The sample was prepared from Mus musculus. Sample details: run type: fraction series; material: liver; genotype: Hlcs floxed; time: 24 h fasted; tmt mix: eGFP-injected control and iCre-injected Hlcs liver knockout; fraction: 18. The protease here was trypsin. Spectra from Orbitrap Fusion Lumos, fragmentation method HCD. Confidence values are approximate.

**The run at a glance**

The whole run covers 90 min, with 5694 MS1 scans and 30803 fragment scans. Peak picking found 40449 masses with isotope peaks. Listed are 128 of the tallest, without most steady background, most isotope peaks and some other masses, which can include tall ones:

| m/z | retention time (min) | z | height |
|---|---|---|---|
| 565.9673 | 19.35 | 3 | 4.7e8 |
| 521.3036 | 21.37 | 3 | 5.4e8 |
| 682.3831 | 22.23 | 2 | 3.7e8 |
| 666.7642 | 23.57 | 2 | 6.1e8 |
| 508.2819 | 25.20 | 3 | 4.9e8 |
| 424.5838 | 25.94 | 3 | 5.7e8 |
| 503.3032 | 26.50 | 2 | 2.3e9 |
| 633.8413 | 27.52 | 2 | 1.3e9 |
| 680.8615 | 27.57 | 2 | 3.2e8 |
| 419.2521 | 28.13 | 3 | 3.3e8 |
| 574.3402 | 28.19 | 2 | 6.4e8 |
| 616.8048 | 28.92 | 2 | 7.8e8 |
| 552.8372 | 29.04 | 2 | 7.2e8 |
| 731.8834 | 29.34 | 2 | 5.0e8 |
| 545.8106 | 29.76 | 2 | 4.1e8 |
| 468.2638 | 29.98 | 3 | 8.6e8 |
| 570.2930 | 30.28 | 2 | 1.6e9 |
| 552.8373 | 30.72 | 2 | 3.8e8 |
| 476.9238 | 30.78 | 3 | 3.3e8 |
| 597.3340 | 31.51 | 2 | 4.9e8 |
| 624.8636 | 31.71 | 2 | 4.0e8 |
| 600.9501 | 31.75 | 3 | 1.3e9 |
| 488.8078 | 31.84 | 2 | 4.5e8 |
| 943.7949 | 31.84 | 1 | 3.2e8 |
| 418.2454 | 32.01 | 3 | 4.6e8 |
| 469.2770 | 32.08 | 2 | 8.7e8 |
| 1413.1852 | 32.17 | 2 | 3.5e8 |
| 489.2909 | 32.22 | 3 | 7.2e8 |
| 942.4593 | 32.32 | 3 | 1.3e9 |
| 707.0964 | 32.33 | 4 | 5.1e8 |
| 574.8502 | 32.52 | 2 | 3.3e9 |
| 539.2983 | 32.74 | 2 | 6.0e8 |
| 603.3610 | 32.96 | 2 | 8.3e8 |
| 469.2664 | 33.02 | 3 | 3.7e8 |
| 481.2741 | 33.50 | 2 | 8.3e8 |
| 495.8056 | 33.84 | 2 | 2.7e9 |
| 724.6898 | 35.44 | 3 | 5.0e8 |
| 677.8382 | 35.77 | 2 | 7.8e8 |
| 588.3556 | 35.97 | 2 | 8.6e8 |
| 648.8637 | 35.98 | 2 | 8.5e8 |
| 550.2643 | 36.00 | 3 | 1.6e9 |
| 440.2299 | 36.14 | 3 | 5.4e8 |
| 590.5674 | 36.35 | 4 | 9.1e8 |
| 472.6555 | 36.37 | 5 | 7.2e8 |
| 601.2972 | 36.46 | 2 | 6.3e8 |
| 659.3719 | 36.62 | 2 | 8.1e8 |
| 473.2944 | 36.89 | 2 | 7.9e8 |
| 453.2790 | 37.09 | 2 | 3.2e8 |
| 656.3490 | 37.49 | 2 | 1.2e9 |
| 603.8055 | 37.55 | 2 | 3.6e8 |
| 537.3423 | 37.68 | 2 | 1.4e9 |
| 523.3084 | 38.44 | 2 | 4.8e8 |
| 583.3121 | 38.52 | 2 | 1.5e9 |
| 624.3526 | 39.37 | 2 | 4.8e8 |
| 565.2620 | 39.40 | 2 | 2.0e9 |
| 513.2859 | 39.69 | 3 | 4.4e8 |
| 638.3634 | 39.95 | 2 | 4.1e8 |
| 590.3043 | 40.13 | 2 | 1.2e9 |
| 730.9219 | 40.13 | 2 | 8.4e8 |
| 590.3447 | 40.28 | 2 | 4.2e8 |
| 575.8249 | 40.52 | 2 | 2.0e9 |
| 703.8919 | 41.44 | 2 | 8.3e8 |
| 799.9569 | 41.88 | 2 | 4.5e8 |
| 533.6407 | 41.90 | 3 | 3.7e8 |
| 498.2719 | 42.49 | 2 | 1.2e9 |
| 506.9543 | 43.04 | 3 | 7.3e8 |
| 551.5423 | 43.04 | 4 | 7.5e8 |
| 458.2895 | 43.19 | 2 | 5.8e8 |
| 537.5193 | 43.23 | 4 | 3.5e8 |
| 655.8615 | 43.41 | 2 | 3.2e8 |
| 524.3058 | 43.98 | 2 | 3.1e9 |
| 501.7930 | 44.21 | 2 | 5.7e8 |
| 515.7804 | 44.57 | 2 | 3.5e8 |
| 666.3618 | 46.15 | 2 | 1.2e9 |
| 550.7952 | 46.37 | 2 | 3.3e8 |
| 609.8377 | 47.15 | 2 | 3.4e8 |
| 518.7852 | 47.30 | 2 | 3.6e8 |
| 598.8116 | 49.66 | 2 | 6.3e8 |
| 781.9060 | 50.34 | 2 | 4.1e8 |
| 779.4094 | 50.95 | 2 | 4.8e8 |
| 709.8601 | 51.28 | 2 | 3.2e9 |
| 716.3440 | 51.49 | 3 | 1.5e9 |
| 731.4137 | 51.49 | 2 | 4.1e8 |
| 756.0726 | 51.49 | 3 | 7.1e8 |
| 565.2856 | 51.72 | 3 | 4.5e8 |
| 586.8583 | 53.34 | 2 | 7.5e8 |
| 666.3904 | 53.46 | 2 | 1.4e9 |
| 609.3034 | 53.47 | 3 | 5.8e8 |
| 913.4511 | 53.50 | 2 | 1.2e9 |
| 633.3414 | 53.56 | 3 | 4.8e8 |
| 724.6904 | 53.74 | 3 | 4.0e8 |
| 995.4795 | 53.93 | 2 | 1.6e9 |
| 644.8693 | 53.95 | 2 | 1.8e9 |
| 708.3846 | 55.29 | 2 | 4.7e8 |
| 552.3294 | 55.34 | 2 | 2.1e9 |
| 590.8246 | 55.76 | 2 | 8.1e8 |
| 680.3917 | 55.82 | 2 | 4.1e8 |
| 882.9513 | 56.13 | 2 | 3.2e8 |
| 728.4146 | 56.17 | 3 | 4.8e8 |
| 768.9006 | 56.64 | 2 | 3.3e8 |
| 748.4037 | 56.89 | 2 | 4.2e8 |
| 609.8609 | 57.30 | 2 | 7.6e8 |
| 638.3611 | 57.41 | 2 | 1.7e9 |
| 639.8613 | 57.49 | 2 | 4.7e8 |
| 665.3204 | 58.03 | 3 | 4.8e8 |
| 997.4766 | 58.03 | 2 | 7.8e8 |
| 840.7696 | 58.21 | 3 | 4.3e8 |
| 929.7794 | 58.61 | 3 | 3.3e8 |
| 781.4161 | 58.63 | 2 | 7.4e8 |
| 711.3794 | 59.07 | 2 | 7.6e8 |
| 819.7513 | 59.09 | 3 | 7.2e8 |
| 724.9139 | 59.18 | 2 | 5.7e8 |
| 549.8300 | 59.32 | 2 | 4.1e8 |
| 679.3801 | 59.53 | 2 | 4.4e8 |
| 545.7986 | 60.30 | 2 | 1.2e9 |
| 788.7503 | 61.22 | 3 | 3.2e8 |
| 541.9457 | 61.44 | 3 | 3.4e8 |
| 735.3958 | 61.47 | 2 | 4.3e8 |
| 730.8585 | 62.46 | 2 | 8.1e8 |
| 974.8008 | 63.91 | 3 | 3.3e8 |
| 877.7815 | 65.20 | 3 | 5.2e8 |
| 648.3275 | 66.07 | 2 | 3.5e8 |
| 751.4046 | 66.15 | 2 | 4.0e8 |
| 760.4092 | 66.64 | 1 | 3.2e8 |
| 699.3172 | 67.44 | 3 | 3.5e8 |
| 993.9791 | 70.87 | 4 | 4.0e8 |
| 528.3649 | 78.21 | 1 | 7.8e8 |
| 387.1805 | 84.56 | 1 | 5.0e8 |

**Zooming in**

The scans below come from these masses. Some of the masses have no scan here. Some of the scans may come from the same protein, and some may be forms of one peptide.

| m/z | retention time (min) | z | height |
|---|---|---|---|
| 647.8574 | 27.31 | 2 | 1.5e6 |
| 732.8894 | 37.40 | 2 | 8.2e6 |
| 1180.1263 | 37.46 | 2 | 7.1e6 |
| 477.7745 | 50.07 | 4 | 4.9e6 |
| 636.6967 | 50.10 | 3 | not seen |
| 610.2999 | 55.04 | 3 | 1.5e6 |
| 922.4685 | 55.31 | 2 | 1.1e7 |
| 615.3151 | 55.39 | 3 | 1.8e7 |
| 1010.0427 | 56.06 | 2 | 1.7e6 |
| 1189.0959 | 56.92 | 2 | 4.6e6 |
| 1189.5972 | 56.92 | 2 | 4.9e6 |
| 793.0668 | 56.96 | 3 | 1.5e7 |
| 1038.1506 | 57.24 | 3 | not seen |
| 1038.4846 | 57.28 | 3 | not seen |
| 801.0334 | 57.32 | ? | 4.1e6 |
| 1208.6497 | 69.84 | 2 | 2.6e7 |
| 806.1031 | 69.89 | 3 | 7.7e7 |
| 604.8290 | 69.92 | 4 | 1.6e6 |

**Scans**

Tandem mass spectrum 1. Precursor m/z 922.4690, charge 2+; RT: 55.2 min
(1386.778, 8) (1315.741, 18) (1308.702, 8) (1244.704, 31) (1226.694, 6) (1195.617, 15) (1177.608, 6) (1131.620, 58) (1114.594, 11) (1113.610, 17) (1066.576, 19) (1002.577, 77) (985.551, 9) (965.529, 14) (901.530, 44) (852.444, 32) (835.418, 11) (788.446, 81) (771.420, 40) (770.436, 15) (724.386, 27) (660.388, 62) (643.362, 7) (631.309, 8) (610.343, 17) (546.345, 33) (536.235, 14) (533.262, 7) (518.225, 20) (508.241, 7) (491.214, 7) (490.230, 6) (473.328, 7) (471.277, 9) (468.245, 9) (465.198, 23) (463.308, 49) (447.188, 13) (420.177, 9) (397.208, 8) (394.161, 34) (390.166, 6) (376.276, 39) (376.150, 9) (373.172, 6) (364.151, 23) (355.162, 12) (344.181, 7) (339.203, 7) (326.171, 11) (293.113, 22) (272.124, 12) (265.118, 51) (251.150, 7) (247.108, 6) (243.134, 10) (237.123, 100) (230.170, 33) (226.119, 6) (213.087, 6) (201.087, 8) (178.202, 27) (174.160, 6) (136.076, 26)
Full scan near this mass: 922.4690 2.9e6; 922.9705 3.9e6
Assignments:
m/z 376.276: y(1)+ +K(+229.16)
m/z 463.308: y(2)+ +S
m/z 610.343: y(3)+ +M(+15.99)
m/z 724.386: y(4)+ +N
m/z 852.444: y(5)+ +Q
m/z 965.529: y(6)+ +I
m/z 1066.576: y(7)+ +T
m/z 1195.617: y(8)+ +E
m/z 1308.702: y(9)+ +L
m/z 265.118: b(2)+ +TY
m/z 394.161: b(3)+ +E
m/z 465.198: b(4)+ +A
m/z 536.235: b(5)+ +A
m/z 546.345: y(3)-CH4SO+
m/z 660.388: y(4)-CH4SO+
m/z 788.446: y(5)-CH4SO+
m/z 835.418: y(5)-NH3+
m/z 901.530: y(6)-CH4SO+
m/z 1002.577: y(7)-CH4SO+
m/z 1131.620: y(8)-CH4SO+
m/z 1177.608: y(8)-H2O+
m/z 1244.704: y(9)-CH4SO+
m/z 1315.741: y(10)-CH4SO+
m/z 1386.778: y(11)-CH4SO+
m/z 247.108: b(2)-H2O+
m/z 376.150: b(3)-H2O+
m/z 447.188: b(4)-H2O+
m/z 518.225: b(5)-H2O+
m/z 631.309: b(6)-H2O+
m/z 237.123: a(2)+
m/z 508.241: a(5)+
m/z 201.087: internal EA
m/z 243.134: internal LE
m/z 272.124: internal EAA
m/z 293.113: internal YE
m/z 326.171: internal LET-H2O
m/z 344.181: internal LET
m/z 364.151: internal YEA
m/z 136.076: imm(Y)
m/z 230.170: cleaved tag
Suggested sequence: TYEAALETIQNM(+15.99)SK(+229.16), 99%

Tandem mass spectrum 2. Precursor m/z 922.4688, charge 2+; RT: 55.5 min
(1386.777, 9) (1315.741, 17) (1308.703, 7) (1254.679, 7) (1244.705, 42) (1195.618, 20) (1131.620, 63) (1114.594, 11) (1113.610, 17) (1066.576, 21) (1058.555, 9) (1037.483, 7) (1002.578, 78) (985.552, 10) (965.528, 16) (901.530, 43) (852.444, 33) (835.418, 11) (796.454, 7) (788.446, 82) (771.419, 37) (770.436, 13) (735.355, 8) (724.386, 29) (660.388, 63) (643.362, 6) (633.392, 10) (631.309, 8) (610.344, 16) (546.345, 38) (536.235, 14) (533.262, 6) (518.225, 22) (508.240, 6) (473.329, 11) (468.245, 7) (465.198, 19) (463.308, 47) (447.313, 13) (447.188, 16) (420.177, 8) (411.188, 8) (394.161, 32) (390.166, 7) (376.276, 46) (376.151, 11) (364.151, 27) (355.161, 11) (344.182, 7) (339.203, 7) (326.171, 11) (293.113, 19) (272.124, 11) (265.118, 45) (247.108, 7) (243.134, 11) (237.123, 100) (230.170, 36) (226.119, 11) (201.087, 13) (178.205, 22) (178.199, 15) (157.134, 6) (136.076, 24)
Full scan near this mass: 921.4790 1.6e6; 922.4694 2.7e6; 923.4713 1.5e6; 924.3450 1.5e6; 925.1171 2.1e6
The same precursor as scan 1 and at about the same time. Shared peaks include that scan's y(2)+, y(3)+, y(4)+, y(5)+, y(6)+, y(7)+, y(8)+ and y(9)+.
Assignments:
m/z 376.276: y(1)+ +K(+229.16)
m/z 463.308: y(2)+ +S
m/z 610.344: y(3)+ +M(+15.99)
m/z 724.386: y(4)+ +N
m/z 852.444: y(5)+ +Q
m/z 965.528: y(6)+ +I
m/z 1066.576: y(7)+ +T
m/z 1195.618: y(8)+ +E
m/z 1308.703: y(9)+ +L
m/z 265.118: b(2)+ +TY
m/z 394.161: b(3)+ +E
m/z 465.198: b(4)+ +A
m/z 536.235: b(5)+ +A
m/z 546.345: y(3)-CH4SO+
m/z 660.388: y(4)-CH4SO+
m/z 788.446: y(5)-CH4SO+
m/z 835.418: y(5)-NH3+
m/z 901.530: y(6)-CH4SO+
m/z 1002.578: y(7)-CH4SO+
m/z 1131.620: y(8)-CH4SO+
m/z 1244.705: y(9)-CH4SO+
m/z 1315.741: y(10)-CH4SO+
m/z 1386.777: y(11)-CH4SO+
m/z 247.108: b(2)-H2O+
m/z 376.151: b(3)-H2O+
m/z 447.188: b(4)-H2O+
m/z 518.225: b(5)-H2O+
m/z 631.309: b(6)-H2O+
m/z 237.123: a(2)+
m/z 508.240: a(5)+
m/z 272.124: internal EAA
m/z 326.171: internal LET-H2O
m/z 344.182: internal LET
m/z 364.151: internal YEA
m/z 136.076: imm(Y)
m/z 230.170: cleaved tag
Suggested sequence: TYEAALETIQNM(+15.99)SK(+229.16), 99%

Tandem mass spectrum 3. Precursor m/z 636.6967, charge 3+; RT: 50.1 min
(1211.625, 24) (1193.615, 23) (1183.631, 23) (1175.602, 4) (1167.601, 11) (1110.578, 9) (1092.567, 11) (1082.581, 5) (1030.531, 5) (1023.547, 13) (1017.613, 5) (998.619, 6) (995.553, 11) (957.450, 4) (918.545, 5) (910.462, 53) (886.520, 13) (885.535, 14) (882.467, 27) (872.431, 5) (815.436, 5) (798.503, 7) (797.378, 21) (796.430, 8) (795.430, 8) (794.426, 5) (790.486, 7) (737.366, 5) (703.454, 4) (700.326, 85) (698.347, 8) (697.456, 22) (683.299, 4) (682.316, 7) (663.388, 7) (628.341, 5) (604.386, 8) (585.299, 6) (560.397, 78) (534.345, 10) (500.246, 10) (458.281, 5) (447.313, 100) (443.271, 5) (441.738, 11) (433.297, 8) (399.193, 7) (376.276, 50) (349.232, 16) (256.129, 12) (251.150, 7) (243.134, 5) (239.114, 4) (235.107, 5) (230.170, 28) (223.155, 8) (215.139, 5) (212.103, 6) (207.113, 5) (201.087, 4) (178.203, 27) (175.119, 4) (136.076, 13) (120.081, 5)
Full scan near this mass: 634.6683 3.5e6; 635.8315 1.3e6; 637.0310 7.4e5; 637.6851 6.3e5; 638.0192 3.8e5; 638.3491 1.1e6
Assignments:
m/z 376.276: y(1)+ +K(+229.16)
m/z 447.313: y(2)+ +A
m/z 560.397: y(3)+ +L
m/z 697.456: y(4)+ +H
m/z 349.232: y(4)++
m/z 798.503: y(5)+ +T
m/z 885.535: y(6)+ +S
m/z 443.271: y(6)++
m/z 998.619: y(7)+ +I
m/z 201.087: b(2)+ +AE
m/z 585.299: b(5)+ +LRD
m/z 700.326: b(6)+ +D
m/z 797.378: b(7)+ +P
m/z 399.193: b(7)++
m/z 910.462: b(8)+ +I
m/z 1023.547: b(9)+ +I
m/z 1110.578: b(10)+ +S
m/z 1211.625: b(11)+ +T
m/z 682.316: b(6)-H2O+
m/z 683.299: b(6)-NH3+
m/z 1092.567: b(10)-H2O+
m/z 1193.615: b(11)-H2O+
m/z 882.467: a(8)+
m/z 995.553: a(9)+
m/z 1082.581: a(10)+
m/z 1183.631: a(11)+
m/z 215.139: internal EL-CO
m/z 223.155: internal HL-CO
m/z 239.114: internal TH
m/z 243.134: internal EL
m/z 251.150: internal HL
m/z 500.246: internal LRDD
m/z 230.170: cleaved tag
Suggested sequence: AELRDDPIISTHLAK(+229.16), 99%

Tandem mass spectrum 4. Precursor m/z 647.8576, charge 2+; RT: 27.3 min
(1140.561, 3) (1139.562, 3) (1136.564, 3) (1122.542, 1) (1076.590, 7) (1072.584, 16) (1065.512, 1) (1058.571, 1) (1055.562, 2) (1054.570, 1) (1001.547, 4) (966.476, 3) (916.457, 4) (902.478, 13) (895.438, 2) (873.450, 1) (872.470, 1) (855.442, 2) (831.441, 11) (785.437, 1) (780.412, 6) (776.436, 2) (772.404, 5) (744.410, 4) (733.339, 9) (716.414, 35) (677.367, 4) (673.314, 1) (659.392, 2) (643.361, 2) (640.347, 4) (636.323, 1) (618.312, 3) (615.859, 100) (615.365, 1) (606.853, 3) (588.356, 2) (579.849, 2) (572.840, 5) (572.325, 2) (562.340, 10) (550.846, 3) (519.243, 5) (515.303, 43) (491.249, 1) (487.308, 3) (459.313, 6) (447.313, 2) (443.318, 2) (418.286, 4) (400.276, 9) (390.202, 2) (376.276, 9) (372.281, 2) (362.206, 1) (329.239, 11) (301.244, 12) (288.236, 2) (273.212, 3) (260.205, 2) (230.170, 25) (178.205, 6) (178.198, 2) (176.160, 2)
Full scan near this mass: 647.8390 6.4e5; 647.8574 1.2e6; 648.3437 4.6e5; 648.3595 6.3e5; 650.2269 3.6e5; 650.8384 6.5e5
Assignments:
m/z 376.276: y(1)+ +K(+229.16)
m/z 780.412: y(5)+
m/z 895.438: y(6)+ +D
m/z 966.476: y(7)+ +A
m/z 329.239: b(1)+ +(+229.16)-V
m/z 400.276: b(2)+ +A
m/z 515.303: b(3)+ +D
m/z 301.244: a(1)+
m/z 372.281: a(2)+
m/z 487.308: a(3)+
m/z 230.170: cleaved tag
Suggested sequence: (+229.16)-VADMESGK(+229.16), 85%

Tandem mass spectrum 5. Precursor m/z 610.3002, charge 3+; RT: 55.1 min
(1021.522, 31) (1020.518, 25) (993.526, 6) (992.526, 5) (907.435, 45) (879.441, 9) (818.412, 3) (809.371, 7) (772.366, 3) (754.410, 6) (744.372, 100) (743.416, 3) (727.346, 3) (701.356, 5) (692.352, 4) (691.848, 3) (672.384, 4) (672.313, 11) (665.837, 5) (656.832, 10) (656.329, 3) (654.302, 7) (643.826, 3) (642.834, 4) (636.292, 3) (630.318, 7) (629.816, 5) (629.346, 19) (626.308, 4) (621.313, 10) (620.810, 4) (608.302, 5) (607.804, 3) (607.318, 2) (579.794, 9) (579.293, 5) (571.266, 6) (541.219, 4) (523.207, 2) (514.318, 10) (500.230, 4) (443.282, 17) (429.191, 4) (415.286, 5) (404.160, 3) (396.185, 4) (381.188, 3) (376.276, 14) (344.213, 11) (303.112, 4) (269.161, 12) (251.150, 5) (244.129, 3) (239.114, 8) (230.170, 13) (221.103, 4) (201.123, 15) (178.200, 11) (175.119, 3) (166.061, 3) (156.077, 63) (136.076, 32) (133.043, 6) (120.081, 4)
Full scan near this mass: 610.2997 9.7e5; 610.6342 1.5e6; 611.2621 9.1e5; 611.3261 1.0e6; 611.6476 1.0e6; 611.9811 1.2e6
Assignments:
m/z 156.077: y(1)+ +H
m/z 269.161: y(2)+ +L
m/z 429.191: y(3)+ +C(+57.02)
m/z 500.230: y(4)+ +A
m/z 571.266: y(5)+ +A
m/z 672.313: y(6)+ +T
m/z 809.371: y(7)+ +H
m/z 344.213: b(1)+ +(+229.16)-N
m/z 443.282: b(2)+ +V
m/z 514.318: b(3)+ +A
m/z 629.346: b(4)+ +D
m/z 744.372: b(5)+ +D
m/z 907.435: b(6)+ +Y
m/z 1020.518: b(7)+ +I
m/z 579.293: b(8)++ +H
m/z 629.816: b(9)++ +T
m/z 251.150: y(2)-H2O+
m/z 654.302: y(6)-H2O+
m/z 396.185: y(7)-H2O++
m/z 727.346: b(5)-NH3+
m/z 620.810: b(9)-H2O++
m/z 656.329: b(10)-H2O++
m/z 691.848: b(11)-H2O++
m/z 415.286: a(2)+
m/z 879.441: a(6)+
m/z 992.526: a(7)+
m/z 221.103: internal HT-H2O
m/z 239.114: internal HT
m/z 244.129: internal TAA
m/z 303.112: internal AAC(+57.02)
m/z 381.188: internal HTAA
m/z 404.160: internal TAAC(+57.02)
m/z 133.043: imm(C(cam))
m/z 136.076: imm(Y)
m/z 230.170: cleaved tag
m/z 630.318: b(9)++ iso1
m/z 692.352: b(11)-H2O++ iso1
m/z 993.526: a(7)+ iso1
m/z 1021.522: b(7)+ iso1
Suggested sequence: (+229.16)-NVADDYIHTAAC(+57.02)LH, 99%

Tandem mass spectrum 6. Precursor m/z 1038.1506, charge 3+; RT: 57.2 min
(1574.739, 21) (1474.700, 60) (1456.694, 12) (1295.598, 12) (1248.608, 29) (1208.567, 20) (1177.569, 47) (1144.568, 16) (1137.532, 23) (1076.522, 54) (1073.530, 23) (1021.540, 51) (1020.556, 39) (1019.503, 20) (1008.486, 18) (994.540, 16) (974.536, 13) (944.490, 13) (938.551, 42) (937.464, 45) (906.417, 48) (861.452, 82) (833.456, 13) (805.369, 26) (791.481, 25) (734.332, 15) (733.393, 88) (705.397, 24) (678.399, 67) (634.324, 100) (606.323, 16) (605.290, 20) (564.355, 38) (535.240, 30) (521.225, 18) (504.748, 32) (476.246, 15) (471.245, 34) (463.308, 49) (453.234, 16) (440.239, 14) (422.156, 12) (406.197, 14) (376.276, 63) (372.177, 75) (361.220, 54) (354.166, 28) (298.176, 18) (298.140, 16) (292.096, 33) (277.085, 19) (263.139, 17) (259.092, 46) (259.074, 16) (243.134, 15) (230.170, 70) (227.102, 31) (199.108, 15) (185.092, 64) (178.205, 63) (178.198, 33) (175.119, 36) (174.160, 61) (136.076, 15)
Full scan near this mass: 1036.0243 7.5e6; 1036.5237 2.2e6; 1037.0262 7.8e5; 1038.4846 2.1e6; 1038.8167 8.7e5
Assignments:
m/z 175.119: y(1)+ +R
m/z 361.220: y(3)+ +SV
m/z 476.246: y(4)+ +D
m/z 605.290: y(5)+ +E
m/z 734.332: y(6)+ +E
m/z 805.369: y(7)+ +A
m/z 906.417: y(8)+ +T
m/z 1019.503: y(9)+ +L
m/z 1076.522: y(10)+ +G
m/z 1177.569: y(11)+ +T
m/z 1248.608: y(12)+ +A
m/z 1474.700: y(14)+ +PE
m/z 634.324: b(4)+
m/z 733.393: b(5)+ +V
m/z 861.452: b(6)+ +Q
m/z 1008.486: b(7)+ +M(+15.99)
m/z 1137.532: b(8)+ +E
m/z 1208.567: b(9)+ +A
m/z 1295.598: b(10)+ +S
m/z 1456.694: y(14)-H2O+
m/z 944.490: b(7)-CH4SO+
m/z 1073.530: b(8)-CH4SO+
m/z 1144.568: b(9)-CH4SO+
m/z 1574.739: b(13)-CH4SO+
m/z 705.397: a(5)+
m/z 833.456: a(6)+
m/z 298.140: internal PEA
m/z 230.170: cleaved tag
Suggested sequence: (+229.16)-STSEVQM(+15.99)EASLDDPEATGLTAEEDSVR, 99%

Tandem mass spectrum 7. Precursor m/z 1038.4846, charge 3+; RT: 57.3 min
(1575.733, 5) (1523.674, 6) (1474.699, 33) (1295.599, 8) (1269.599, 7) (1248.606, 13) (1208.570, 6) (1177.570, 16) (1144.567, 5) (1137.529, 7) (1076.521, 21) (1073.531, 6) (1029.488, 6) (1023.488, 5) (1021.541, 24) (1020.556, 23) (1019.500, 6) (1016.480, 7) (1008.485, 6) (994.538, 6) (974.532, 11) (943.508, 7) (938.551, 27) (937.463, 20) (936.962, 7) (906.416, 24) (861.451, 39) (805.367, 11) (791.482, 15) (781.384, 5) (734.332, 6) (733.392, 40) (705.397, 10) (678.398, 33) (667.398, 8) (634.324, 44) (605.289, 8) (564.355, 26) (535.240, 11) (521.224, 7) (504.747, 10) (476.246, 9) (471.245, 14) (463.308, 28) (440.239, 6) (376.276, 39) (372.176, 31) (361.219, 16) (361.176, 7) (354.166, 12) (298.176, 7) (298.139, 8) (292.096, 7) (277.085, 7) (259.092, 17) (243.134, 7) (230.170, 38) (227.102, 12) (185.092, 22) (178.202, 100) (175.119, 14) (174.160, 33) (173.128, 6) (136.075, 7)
Assignments:
m/z 175.119: y(1)+ +R
m/z 361.219: y(3)+ +SV
m/z 476.246: y(4)+ +D
m/z 605.289: y(5)+ +E
m/z 734.332: y(6)+ +E
m/z 805.367: y(7)+ +A
m/z 906.416: y(8)+ +T
m/z 1019.500: y(9)+ +L
m/z 1076.521: y(10)+ +G
m/z 1177.570: y(11)+ +T
m/z 1248.606: y(12)+ +A
m/z 1474.699: y(14)+ +PE
m/z 634.324: b(4)+
m/z 733.392: b(5)+ +V
m/z 861.451: b(6)+ +Q
m/z 1008.485: b(7)+ +M(+15.99)
m/z 1137.529: b(8)+ +E
m/z 1208.570: b(9)+ +A
m/z 1295.599: b(10)+ +S
m/z 1073.531: b(8)-CH4SO+
m/z 1144.567: b(9)-CH4SO+
m/z 705.397: a(5)+
m/z 298.139: internal PEA
m/z 230.170: cleaved tag
Suggested sequence: (+229.16)-STSEVQM(+15.99)EASLDDPEATGLTAEEDSVR picked at isotope +1, 99%

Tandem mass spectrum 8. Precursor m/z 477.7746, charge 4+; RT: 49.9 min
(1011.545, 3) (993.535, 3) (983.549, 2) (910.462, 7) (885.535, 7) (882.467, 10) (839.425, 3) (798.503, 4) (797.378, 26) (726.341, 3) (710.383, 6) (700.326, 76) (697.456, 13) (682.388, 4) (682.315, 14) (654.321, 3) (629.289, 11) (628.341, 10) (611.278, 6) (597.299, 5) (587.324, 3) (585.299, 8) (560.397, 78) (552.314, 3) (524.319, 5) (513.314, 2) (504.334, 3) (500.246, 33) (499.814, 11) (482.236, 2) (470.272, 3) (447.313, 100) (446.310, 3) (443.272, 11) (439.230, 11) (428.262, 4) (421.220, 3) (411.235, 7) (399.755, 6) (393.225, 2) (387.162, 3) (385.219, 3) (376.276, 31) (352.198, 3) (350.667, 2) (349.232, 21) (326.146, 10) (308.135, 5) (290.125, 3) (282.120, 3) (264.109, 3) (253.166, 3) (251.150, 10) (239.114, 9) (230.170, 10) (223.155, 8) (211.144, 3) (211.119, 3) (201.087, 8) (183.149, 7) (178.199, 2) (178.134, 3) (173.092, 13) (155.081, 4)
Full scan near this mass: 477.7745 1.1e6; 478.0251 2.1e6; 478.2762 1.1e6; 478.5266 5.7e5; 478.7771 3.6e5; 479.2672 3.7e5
The same neutral mass as scan 3, in a different charge state and at about the same time. Recurring here: that scan's y(1)+, y(2)+, y(3)+, y(4)+, y(4)++, y(5)+, y(6)+ and y(6)++.
Assignments:
m/z 376.276: y(1)+ +K(+229.16)
m/z 447.313: y(2)+ +A
m/z 560.397: y(3)+ +L
m/z 697.456: y(4)+ +H
m/z 349.232: y(4)++
m/z 798.503: y(5)+ +T
m/z 399.755: y(5)++
m/z 885.535: y(6)+ +S
m/z 443.272: y(6)++
m/z 499.814: y(7)++ +I
m/z 201.087: b(2)+ +AE
m/z 470.272: b(4)+ +LR
m/z 585.299: b(5)+ +D
m/z 700.326: b(6)+ +D
m/z 350.667: b(6)++
m/z 797.378: b(7)+ +P
m/z 910.462: b(8)+ +I
m/z 682.315: b(6)-H2O+
m/z 173.092: a(2)+
m/z 882.467: a(8)+
m/z 183.149: internal PI-CO
m/z 211.119: internal TH-CO
m/z 211.144: internal PI
m/z 223.155: internal HL-CO
m/z 239.114: internal TH
m/z 251.150: internal HL
m/z 308.135: internal STH-H2O
m/z 326.146: internal STH
m/z 352.198: internal THL
m/z 385.219: internal LRD
m/z 387.162: internal RDD
m/z 439.230: internal ISTH
m/z 500.246: internal LRDD
m/z 230.170: cleaved tag
Suggested sequence: AELRDDPIISTHLAK(+229.16), 99%

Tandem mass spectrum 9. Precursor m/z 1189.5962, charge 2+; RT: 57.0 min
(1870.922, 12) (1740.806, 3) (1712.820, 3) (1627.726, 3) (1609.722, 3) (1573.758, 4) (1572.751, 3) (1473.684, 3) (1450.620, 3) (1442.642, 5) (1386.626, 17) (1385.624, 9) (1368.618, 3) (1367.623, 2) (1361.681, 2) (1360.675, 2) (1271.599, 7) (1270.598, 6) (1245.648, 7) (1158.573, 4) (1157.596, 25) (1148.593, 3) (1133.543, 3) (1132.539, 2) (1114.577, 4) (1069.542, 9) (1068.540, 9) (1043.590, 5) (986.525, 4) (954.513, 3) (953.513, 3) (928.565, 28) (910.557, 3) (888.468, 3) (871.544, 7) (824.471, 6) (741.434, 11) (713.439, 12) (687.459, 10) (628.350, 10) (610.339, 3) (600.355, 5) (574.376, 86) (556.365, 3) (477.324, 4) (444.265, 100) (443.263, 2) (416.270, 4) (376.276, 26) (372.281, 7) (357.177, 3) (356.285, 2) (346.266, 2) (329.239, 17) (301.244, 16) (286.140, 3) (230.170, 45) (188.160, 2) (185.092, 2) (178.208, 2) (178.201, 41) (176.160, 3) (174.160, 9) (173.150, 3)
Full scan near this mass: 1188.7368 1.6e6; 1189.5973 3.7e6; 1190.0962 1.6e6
Assignments:
m/z 376.276: y(1)+ +K(+229.16)
m/z 477.324: y(2)+ +T
m/z 574.376: y(3)+ +P
m/z 687.459: y(4)+ +L
m/z 871.544: y(6)+ +PS
m/z 928.565: y(7)+ +G
m/z 1043.590: y(8)+ +D
m/z 1245.648: y(10)+ +SD
m/z 1360.675: y(11)+ +D
m/z 329.239: b(1)+ +(+229.16)-V
m/z 444.265: b(2)+ +D
m/z 628.350: b(4)+ +PS
m/z 741.434: b(5)+ +L
m/z 888.468: b(6)+ +M(+15.99)
m/z 1132.539: b(8)+ +ED
m/z 556.365: y(3)-H2O+
m/z 910.557: y(7)-H2O+
m/z 1572.751: y(13)-CH4SO+
m/z 610.339: b(4)-H2O+
m/z 824.471: b(6)-CH4SO+
m/z 953.513: b(7)-CH4SO+
m/z 1068.540: b(8)-CH4SO+
m/z 1270.598: b(10)-CH4SO+
m/z 1385.624: b(11)-CH4SO+
m/z 1442.642: b(12)-CH4SO+
m/z 301.244: a(1)+
m/z 416.270: a(2)+
m/z 600.355: a(4)+
m/z 713.439: a(5)+
m/z 185.092: internal PS
m/z 230.170: cleaved tag
m/z 954.513: b(7)-CH4SO+ iso1
m/z 1069.542: b(8)-CH4SO+ iso1
m/z 1133.543: b(8)+ iso1
m/z 1271.599: b(10)-CH4SO+ iso1
m/z 1361.681: y(11)+ iso1
m/z 1386.626: b(11)-CH4SO+ iso1
m/z 1573.758: y(13)-CH4SO+ iso1
Suggested sequence: (+229.16)-VDPSLM(+15.99)EDSDDGPSLPTK(+229.16) picked at isotope +1, 99%

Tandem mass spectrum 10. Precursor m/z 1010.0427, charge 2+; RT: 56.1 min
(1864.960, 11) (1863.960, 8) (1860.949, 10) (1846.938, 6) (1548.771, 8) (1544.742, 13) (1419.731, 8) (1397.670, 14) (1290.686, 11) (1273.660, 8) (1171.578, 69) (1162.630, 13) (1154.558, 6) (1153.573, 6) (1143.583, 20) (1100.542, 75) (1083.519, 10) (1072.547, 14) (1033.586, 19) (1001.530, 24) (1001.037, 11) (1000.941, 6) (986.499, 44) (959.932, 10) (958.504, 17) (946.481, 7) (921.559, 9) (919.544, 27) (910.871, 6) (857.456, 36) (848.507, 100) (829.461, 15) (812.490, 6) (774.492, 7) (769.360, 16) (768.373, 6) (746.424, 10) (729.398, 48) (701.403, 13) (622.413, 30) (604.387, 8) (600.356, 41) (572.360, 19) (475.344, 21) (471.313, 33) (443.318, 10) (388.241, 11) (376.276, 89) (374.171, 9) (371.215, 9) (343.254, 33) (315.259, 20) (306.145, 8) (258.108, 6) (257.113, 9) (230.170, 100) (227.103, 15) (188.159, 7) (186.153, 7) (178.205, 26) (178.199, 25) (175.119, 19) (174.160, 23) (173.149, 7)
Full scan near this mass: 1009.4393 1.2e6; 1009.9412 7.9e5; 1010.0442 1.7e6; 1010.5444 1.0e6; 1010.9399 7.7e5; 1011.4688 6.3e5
Assignments:
m/z 376.276: y(1)+ +K(+229.16)
m/z 475.344: y(2)+ +V
m/z 622.413: y(3)+ +F
m/z 848.507: y(5)+ +PE
m/z 919.544: y(6)+ +A
m/z 1033.586: y(7)+ +N
m/z 1162.630: y(8)+ +E
m/z 1290.686: y(9)+ +Q
m/z 1419.731: y(10)+ +E
m/z 1548.771: y(11)+ +E
m/z 343.254: b(1)+ +(+229.16)-L
m/z 471.313: b(2)+ +Q
m/z 600.356: b(3)+ +E
m/z 729.398: b(4)+ +E
m/z 857.456: b(5)+ +Q
m/z 986.499: b(6)+ +E
m/z 1100.542: b(7)+ +N
m/z 1171.578: b(8)+ +A
m/z 1397.670: b(10)+ +PE
m/z 1544.742: b(11)+ +F
m/z 1273.660: y(9)-NH3+
m/z 1083.519: b(7)-NH3+
m/z 1153.573: b(8)-H2O+
m/z 1154.558: b(8)-NH3+
m/z 315.259: a(1)+
m/z 443.318: a(2)+
m/z 572.360: a(3)+
m/z 701.403: a(4)+
m/z 829.461: a(5)+
m/z 958.504: a(6)+
m/z 1072.547: a(7)+
m/z 1143.583: a(8)+
m/z 1001.037: prec-H2O++
m/z 1001.530: prec-NH3++
m/z 227.103: internal PE
m/z 258.108: internal QE
m/z 374.171: internal PEF
m/z 230.170: cleaved tag
Suggested sequence: (+229.16)-LQEEQENAPEFVK(+229.16), 99%

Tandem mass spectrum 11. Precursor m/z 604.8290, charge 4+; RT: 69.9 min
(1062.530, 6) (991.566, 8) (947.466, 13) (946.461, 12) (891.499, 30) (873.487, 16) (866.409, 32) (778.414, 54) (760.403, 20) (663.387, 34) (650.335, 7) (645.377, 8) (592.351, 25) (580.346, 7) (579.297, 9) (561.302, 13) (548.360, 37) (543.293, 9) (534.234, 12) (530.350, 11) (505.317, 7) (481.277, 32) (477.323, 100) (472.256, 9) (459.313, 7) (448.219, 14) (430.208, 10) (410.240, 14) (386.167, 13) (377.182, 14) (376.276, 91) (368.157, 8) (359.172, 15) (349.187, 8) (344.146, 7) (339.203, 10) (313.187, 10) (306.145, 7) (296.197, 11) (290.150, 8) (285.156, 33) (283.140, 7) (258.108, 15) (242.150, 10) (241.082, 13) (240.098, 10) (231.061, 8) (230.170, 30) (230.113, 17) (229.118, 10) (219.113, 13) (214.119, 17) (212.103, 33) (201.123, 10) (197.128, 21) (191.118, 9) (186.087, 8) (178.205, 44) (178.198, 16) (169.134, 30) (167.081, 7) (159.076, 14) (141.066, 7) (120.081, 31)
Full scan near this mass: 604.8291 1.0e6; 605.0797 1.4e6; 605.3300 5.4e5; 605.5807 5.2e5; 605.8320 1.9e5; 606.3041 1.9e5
Assignments:
m/z 376.276: y(1)+ +K(+229.16)
m/z 477.323: y(2)+ +T
m/z 548.360: y(3)+ +A
m/z 663.387: y(4)+ +D
m/z 778.414: y(5)+ +D
m/z 891.499: y(6)+ +I
m/z 159.076: b(2)+ +AS
m/z 230.113: b(3)+ +A
m/z 377.182: b(4)+ +F
m/z 448.219: b(5)+ +A
m/z 561.302: b(6)+ +L
m/z 946.461: b(9)+ +QEQ
m/z 459.313: y(2)-H2O+
m/z 530.350: y(3)-H2O+
m/z 645.377: y(4)-H2O+
m/z 760.403: y(5)-H2O+
m/z 873.487: y(6)-H2O+
m/z 141.066: b(2)-H2O+
m/z 212.103: b(3)-H2O+
m/z 359.172: b(4)-H2O+
m/z 430.208: b(5)-H2O+
m/z 543.293: b(6)-H2O+
m/z 349.187: a(4)+
m/z 169.134: internal PV-CO
m/z 186.087: internal NA
m/z 191.118: internal AF-CO
m/z 197.128: internal PV
m/z 201.123: internal ID-CO
m/z 214.119: internal VN
m/z 219.113: internal AF
m/z 229.118: internal ID
m/z 231.061: internal DD
m/z 240.098: internal QE-H2O
m/z 242.150: internal LQ
m/z 258.108: internal QE
m/z 285.156: internal VNA
m/z 290.150: internal AFA
m/z 296.197: internal PVV
m/z 306.145: internal SAF
m/z 313.187: internal ALQ
m/z 344.146: internal IDD
m/z 368.157: internal QEQ-H2O
m/z 386.167: internal QEQ
m/z 410.240: internal PVVN
m/z 481.277: internal PVVNA
m/z 580.346: internal PVVNAV
m/z 120.081: imm(F)
m/z 230.170: cleaved tag
m/z 947.466: b(9)+ iso1
Suggested sequence: ASAFALQEQPVVNAVIDDATK(+229.16), 99%

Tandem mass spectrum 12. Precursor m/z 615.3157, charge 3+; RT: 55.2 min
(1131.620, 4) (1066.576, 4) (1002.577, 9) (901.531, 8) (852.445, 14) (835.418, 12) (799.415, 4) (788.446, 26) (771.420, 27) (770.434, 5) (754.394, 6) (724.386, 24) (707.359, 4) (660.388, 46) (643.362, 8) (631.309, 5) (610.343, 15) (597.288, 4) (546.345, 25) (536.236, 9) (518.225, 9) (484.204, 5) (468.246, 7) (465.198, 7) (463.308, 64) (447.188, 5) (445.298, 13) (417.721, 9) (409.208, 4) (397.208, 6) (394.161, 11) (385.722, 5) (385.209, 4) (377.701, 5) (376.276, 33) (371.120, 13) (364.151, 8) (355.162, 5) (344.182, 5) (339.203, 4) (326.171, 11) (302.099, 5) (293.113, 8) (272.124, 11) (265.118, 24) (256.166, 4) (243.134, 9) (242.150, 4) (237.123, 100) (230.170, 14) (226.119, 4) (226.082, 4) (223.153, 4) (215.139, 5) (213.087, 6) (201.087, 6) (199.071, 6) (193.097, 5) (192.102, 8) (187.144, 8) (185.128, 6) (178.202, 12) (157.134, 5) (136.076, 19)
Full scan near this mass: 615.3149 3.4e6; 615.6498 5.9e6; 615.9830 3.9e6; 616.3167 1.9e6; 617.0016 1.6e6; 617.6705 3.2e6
The same neutral mass as scan 1, at another charge and at about the same time. The peaks in common include scan 1's b(4)+, b(5)+, y(1)+, y(2)+, y(3)+, y(4)+, y(5)+ and y(7)+.
Assignments:
m/z 376.276: y(1)+ +K(+229.16)
m/z 463.308: y(2)+ +S
m/z 610.343: y(3)+ +M(+15.99)
m/z 724.386: y(4)+ +N
m/z 852.445: y(5)+ +Q
m/z 1066.576: y(7)+ +TI
m/z 265.118: b(2)+ +TY
m/z 394.161: b(3)+ +E
m/z 465.198: b(4)+ +A
m/z 536.236: b(5)+ +A
m/z 445.298: y(2)-H2O+
m/z 223.153: y(2)-H2O++
m/z 546.345: y(3)-CH4SO+
m/z 660.388: y(4)-CH4SO+
m/z 707.359: y(4)-NH3+
m/z 788.446: y(5)-CH4SO+
m/z 835.418: y(5)-NH3+
m/z 417.721: y(5)-H2O++
m/z 901.531: y(6)-CH4SO+
m/z 1002.577: y(7)-CH4SO+
m/z 1131.620: y(8)-CH4SO+
m/z 447.188: b(4)-H2O+
m/z 518.225: b(5)-H2O+
m/z 631.309: b(6)-H2O+
m/z 237.123: a(2)+
m/z 157.134: internal AL-CO
m/z 185.128: internal AL
m/z 187.144: internal TI-CO
m/z 201.087: internal EA
m/z 215.139: internal TI
m/z 242.150: internal IQ
m/z 243.134: internal LE
m/z 256.166: internal AAL
m/z 272.124: internal EAA
m/z 293.113: internal YE
m/z 326.171: internal LET-H2O
m/z 344.182: internal LET
m/z 364.151: internal YEA
m/z 385.209: internal EAAL
m/z 136.076: imm(Y)
m/z 230.170: cleaved tag
Suggested sequence: TYEAALETIQNM(+15.99)SK(+229.16), 99%

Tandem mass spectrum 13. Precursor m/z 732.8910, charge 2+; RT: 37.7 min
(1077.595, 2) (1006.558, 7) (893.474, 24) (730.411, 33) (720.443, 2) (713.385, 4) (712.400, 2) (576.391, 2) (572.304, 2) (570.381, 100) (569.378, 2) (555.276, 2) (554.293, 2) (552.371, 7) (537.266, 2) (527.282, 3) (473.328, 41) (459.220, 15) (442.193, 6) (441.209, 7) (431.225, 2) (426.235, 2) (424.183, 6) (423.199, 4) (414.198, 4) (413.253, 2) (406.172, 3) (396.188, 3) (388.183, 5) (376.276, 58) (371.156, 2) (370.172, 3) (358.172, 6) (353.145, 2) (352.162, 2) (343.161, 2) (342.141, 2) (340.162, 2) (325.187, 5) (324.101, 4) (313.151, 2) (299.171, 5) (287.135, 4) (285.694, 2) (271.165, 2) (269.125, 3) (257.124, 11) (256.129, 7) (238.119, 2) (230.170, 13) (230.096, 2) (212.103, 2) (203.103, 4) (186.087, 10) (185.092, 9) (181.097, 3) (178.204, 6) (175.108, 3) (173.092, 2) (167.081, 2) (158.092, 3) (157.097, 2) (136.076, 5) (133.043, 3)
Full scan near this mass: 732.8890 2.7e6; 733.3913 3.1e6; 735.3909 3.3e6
Assignments:
m/z 376.276: y(1)+ +K(+229.16)
m/z 473.328: y(2)+ +P
m/z 570.381: y(3)+ +P
m/z 730.411: y(4)+ +C(+57.02)
m/z 893.474: y(5)+ +Y
m/z 1006.558: y(6)+ +I
m/z 1077.595: y(7)+ +A
m/z 203.103: b(2)+ +TT
m/z 388.183: b(4)+ +AN
m/z 459.220: b(5)+ +A
m/z 572.304: b(6)+ +I
m/z 552.371: y(3)-H2O+
m/z 712.400: y(4)-H2O+
m/z 713.385: y(4)-NH3+
m/z 185.092: b(2)-H2O+
m/z 256.129: b(3)-H2O+
m/z 370.172: b(4)-H2O+
m/z 371.156: b(4)-NH3+
m/z 441.209: b(5)-H2O+
m/z 442.193: b(5)-NH3+
m/z 554.293: b(6)-H2O+
m/z 555.276: b(6)-NH3+
m/z 175.108: a(2)+
m/z 431.225: a(5)+
m/z 158.092: internal AN-CO
m/z 173.092: internal TA
m/z 186.087: internal AN
m/z 257.124: internal ANA
m/z 269.125: internal TAN-H2O
m/z 287.135: internal TAN
m/z 299.171: internal NAI
m/z 324.101: internal YC(+57.02)
m/z 358.172: internal TANA
m/z 133.043: imm(C(cam))
m/z 136.076: imm(Y)
m/z 230.170: cleaved tag
Suggested sequence: TTANAIYC(+57.02)PPK(+229.16), 99%

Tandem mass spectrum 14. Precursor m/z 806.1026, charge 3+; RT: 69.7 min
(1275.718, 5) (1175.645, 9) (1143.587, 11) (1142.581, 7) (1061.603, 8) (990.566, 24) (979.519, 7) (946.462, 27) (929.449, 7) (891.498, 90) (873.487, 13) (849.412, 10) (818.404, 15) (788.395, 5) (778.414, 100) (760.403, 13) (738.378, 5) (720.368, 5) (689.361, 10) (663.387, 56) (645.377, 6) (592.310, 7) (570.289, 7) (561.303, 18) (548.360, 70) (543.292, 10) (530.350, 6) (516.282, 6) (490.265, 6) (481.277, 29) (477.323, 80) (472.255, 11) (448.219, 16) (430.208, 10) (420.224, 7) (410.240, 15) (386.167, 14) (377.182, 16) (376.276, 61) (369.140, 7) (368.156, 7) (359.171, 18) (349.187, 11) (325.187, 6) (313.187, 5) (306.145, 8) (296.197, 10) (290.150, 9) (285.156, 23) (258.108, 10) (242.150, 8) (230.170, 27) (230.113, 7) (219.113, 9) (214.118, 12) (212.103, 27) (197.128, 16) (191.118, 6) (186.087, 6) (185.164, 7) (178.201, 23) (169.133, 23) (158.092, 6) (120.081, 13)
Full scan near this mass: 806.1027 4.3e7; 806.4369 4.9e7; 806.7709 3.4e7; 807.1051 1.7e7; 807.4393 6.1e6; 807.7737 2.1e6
The same neutral mass as scan 11, at another charge and at about the same time. The peaks in common include that scan's b(6)+, b(9)+, y(1)+, y(2)+, y(3)+, y(4)+, y(5)+ and y(6)+.
Assignments:
m/z 376.276: y(1)+ +K(+229.16)
m/z 477.323: y(2)+ +T
m/z 548.360: y(3)+ +A
m/z 663.387: y(4)+ +D
m/z 778.414: y(5)+ +D
m/z 891.498: y(6)+ +I
m/z 990.566: y(7)+ +V
m/z 1061.603: y(8)+ +A
m/z 1175.645: y(9)+ +N
m/z 230.113: b(3)+ +ASA
m/z 377.182: b(4)+ +F
m/z 448.219: b(5)+ +A
m/z 561.303: b(6)+ +L
m/z 689.361: b(7)+ +Q
m/z 818.404: b(8)+ +E
m/z 946.462: b(9)+ +Q
m/z 1142.581: b(11)+ +PV
m/z 530.350: y(3)-H2O+
m/z 645.377: y(4)-H2O+
m/z 760.403: y(5)-H2O+
m/z 873.487: y(6)-H2O+
m/z 212.103: b(3)-H2O+
m/z 359.171: b(4)-H2O+
m/z 430.208: b(5)-H2O+
m/z 543.292: b(6)-H2O+
m/z 349.187: a(4)+
m/z 420.224: a(5)+
m/z 158.092: internal NA-CO
m/z 169.133: internal PV-CO
m/z 186.087: internal NA
m/z 191.118: internal AF-CO
m/z 197.128: internal PV
m/z 214.118: internal VN
m/z 219.113: internal AF
m/z 242.150: internal LQ
m/z 258.108: internal QE
m/z 285.156: internal VNA
m/z 290.150: internal AFA
m/z 296.197: internal PVV
m/z 306.145: internal SAF
m/z 313.187: internal ALQ
m/z 325.187: internal QPV
m/z 368.156: internal QEQ-H2O
m/z 386.167: internal QEQ
m/z 410.240: internal PVVN
m/z 481.277: internal PVVNA
m/z 120.081: imm(F)
m/z 230.170: cleaved tag
Suggested sequence: ASAFALQEQPVVNAVIDDATK(+229.16), 99%

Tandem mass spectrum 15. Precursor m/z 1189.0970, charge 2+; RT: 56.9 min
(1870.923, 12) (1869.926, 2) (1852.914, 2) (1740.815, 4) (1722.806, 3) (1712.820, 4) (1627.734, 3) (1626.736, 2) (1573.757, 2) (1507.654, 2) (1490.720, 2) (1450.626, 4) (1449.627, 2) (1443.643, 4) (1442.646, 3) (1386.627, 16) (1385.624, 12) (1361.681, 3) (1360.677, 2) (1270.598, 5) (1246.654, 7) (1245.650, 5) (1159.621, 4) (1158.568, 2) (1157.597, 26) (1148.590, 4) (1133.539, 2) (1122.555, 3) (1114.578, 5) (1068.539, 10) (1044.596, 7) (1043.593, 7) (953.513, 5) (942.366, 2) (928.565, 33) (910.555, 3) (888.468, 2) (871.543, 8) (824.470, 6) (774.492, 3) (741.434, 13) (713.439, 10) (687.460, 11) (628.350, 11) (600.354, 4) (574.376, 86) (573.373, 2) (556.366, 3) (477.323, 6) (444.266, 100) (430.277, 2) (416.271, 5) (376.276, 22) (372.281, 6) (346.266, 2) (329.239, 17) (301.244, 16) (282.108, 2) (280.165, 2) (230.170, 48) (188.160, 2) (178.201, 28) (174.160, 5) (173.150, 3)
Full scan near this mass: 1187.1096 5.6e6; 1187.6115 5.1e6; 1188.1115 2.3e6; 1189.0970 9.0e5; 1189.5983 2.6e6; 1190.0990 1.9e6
Assignments:
m/z 376.276: y(1)+ +K(+229.16)
m/z 477.323: y(2)+ +T
m/z 574.376: y(3)+ +P
m/z 687.460: y(4)+ +L
m/z 774.492: y(5)+ +S
m/z 871.543: y(6)+ +P
m/z 928.565: y(7)+ +G
m/z 1043.593: y(8)+ +D
m/z 1245.650: y(10)+ +SD
m/z 1360.677: y(11)+ +D
m/z 329.239: b(1)+ +(+229.16)-V
m/z 444.266: b(2)+ +D
m/z 628.350: b(4)+ +PS
m/z 741.434: b(5)+ +L
m/z 888.468: b(6)+ +M(+15.99)
m/z 1449.627: b(11)+
m/z 556.366: y(3)-H2O+
m/z 910.555: y(7)-H2O+
m/z 1869.926: y(16)-CH4SO+
m/z 824.470: b(6)-CH4SO+
m/z 953.513: b(7)-CH4SO+
m/z 1068.539: b(8)-CH4SO+
m/z 1270.598: b(10)-CH4SO+
m/z 1385.624: b(11)-CH4SO+
m/z 1442.646: b(12)-CH4SO+
m/z 1626.736: b(14)-CH4SO+
m/z 301.244: a(1)+
m/z 416.271: a(2)+
m/z 600.354: a(4)+
m/z 713.439: a(5)+
m/z 230.170: cleaved tag
m/z 1044.596: y(8)+ iso1
m/z 1246.654: y(10)+ iso1
m/z 1361.681: y(11)+ iso1
m/z 1386.627: b(11)-CH4SO+ iso1
m/z 1443.643: b(12)-CH4SO+ iso1
m/z 1627.734: b(14)-CH4SO+ iso1
Suggested sequence: (+229.16)-VDPSLM(+15.99)EDSDDGPSLPTK(+229.16), 99%

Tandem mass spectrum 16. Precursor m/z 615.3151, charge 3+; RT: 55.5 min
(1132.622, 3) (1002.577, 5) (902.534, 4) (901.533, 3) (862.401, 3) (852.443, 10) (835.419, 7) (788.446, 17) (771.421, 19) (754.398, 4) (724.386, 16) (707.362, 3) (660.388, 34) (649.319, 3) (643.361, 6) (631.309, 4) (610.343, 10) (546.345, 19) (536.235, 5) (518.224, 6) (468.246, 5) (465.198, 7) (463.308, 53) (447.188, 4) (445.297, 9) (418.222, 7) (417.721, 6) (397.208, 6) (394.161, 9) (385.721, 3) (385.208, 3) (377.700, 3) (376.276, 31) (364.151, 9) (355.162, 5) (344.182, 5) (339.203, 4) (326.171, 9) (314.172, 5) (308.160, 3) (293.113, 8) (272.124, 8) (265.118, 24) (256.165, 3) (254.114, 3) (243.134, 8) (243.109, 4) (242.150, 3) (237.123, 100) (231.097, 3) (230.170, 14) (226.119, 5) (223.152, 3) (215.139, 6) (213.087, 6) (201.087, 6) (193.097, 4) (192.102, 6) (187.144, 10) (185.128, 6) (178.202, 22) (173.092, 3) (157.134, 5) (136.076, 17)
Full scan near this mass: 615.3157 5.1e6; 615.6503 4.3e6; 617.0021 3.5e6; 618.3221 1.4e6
The same neutral mass as scan 1, in a different charge state and at about the same time. The peaks in common include that scan's b(3)+, b(4)+, b(5)+, y(1)+, y(2)+, y(3)+, y(4)+ and y(5)+.
Assignments:
m/z 376.276: y(1)+ +K(+229.16)
m/z 463.308: y(2)+ +S
m/z 610.343: y(3)+ +M(+15.99)
m/z 724.386: y(4)+ +N
m/z 852.443: y(5)+ +Q
m/z 265.118: b(2)+ +TY
m/z 394.161: b(3)+ +E
m/z 465.198: b(4)+ +A
m/z 536.235: b(5)+ +A
m/z 649.319: b(6)+ +L
m/z 445.297: y(2)-H2O+
m/z 223.152: y(2)-H2O++
m/z 546.345: y(3)-CH4SO+
m/z 660.388: y(4)-CH4SO+
m/z 707.362: y(4)-NH3+
m/z 788.446: y(5)-CH4SO+
m/z 835.419: y(5)-NH3+
m/z 417.721: y(5)-H2O++
m/z 901.533: y(6)-CH4SO+
m/z 1002.577: y(7)-CH4SO+
m/z 447.188: b(4)-H2O+
m/z 518.224: b(5)-H2O+
m/z 631.309: b(6)-H2O+
m/z 237.123: a(2)+
m/z 157.134: internal AL-CO
m/z 173.092: internal EA-CO
m/z 185.128: internal AL
m/z 187.144: internal TI-CO
m/z 201.087: internal EA
m/z 213.087: internal ET-H2O
m/z 215.139: internal TI
m/z 231.097: internal ET
m/z 242.150: internal IQ
m/z 243.109: internal QN
m/z 243.134: internal LE
m/z 254.114: internal EAA-H2O
m/z 256.165: internal AAL
m/z 272.124: internal EAA
m/z 293.113: internal YE
m/z 314.172: internal ALE
m/z 326.171: internal LET-H2O
m/z 344.182: internal LET
m/z 364.151: internal YEA
m/z 385.208: internal EAAL
m/z 136.076: imm(Y)
m/z 230.170: cleaved tag
Suggested sequence: TYEAALETIQNM(+15.99)SK(+229.16), 99%

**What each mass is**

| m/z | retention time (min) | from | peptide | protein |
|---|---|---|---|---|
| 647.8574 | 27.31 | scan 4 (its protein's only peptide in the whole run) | (+229.16)-VADMESGK(+229.16) | Marf1 (rests on one peptide) |
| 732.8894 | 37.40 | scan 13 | TTANAIYC(+57.02)PPK(+229.16) | Psmd11 |
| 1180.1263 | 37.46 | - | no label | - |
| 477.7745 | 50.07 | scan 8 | AELRDDPIISTHLAK(+229.16) | Psmd11 |
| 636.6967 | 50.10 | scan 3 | AELRDDPIISTHLAK(+229.16) | Psmd11 |
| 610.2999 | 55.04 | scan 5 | (+229.16)-NVADDYIHTAAC(+57.02)LH | Snx5 |
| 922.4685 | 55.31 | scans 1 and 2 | TYEAALETIQNM(+15.99)SK(+229.16) | Psmd11 |
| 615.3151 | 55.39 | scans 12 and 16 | TYEAALETIQNM(+15.99)SK(+229.16) | Psmd11 |
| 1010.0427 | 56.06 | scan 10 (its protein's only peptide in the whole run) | (+229.16)-LQEEQENAPEFVK(+229.16) | Fam107b (rests on one peptide) |
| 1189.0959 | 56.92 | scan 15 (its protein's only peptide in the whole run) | (+229.16)-VDPSLM(+15.99)EDSDDGPSLPTK(+229.16) | Rer1 (rests on one peptide) |
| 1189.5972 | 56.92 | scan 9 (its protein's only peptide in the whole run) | (+229.16)-VDPSLM(+15.99)EDSDDGPSLPTK(+229.16) picked at isotope +1 | Rer1 (rests on one peptide) |
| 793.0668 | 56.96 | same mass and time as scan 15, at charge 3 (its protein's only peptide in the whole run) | (+229.16)-VDPSLM(+15.99)EDSDDGPSLPTK(+229.16) | Rer1 (rests on one peptide) |
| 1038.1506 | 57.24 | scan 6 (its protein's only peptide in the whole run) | (+229.16)-STSEVQM(+15.99)EASLDDPEATGLTAEEDSVR | Abcc6 (rests on one peptide) |
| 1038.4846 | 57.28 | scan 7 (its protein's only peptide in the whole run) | (+229.16)-STSEVQM(+15.99)EASLDDPEATGLTAEEDSVR picked at isotope +1 | Abcc6 (rests on one peptide) |
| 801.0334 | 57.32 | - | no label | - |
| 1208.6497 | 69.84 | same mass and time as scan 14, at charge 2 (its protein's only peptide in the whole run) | ASAFALQEQPVVNAVIDDATK(+229.16) | Dlst (rests on one peptide) |
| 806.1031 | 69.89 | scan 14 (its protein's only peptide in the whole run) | ASAFALQEQPVVNAVIDDATK(+229.16) | Dlst (rests on one peptide) |
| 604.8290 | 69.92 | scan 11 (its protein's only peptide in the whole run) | ASAFALQEQPVVNAVIDDATK(+229.16) | Dlst (rests on one peptide) |

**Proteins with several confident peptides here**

- Scans 1, 2, 3, 8, 12, 13 and 16: 3 peptides of 26S proteasome non-ATPase regulatory subunit 11 (Psmd11, Q8BG32). These scans cover residues 195-205, 311-325 and 396-409 of its 422 residues.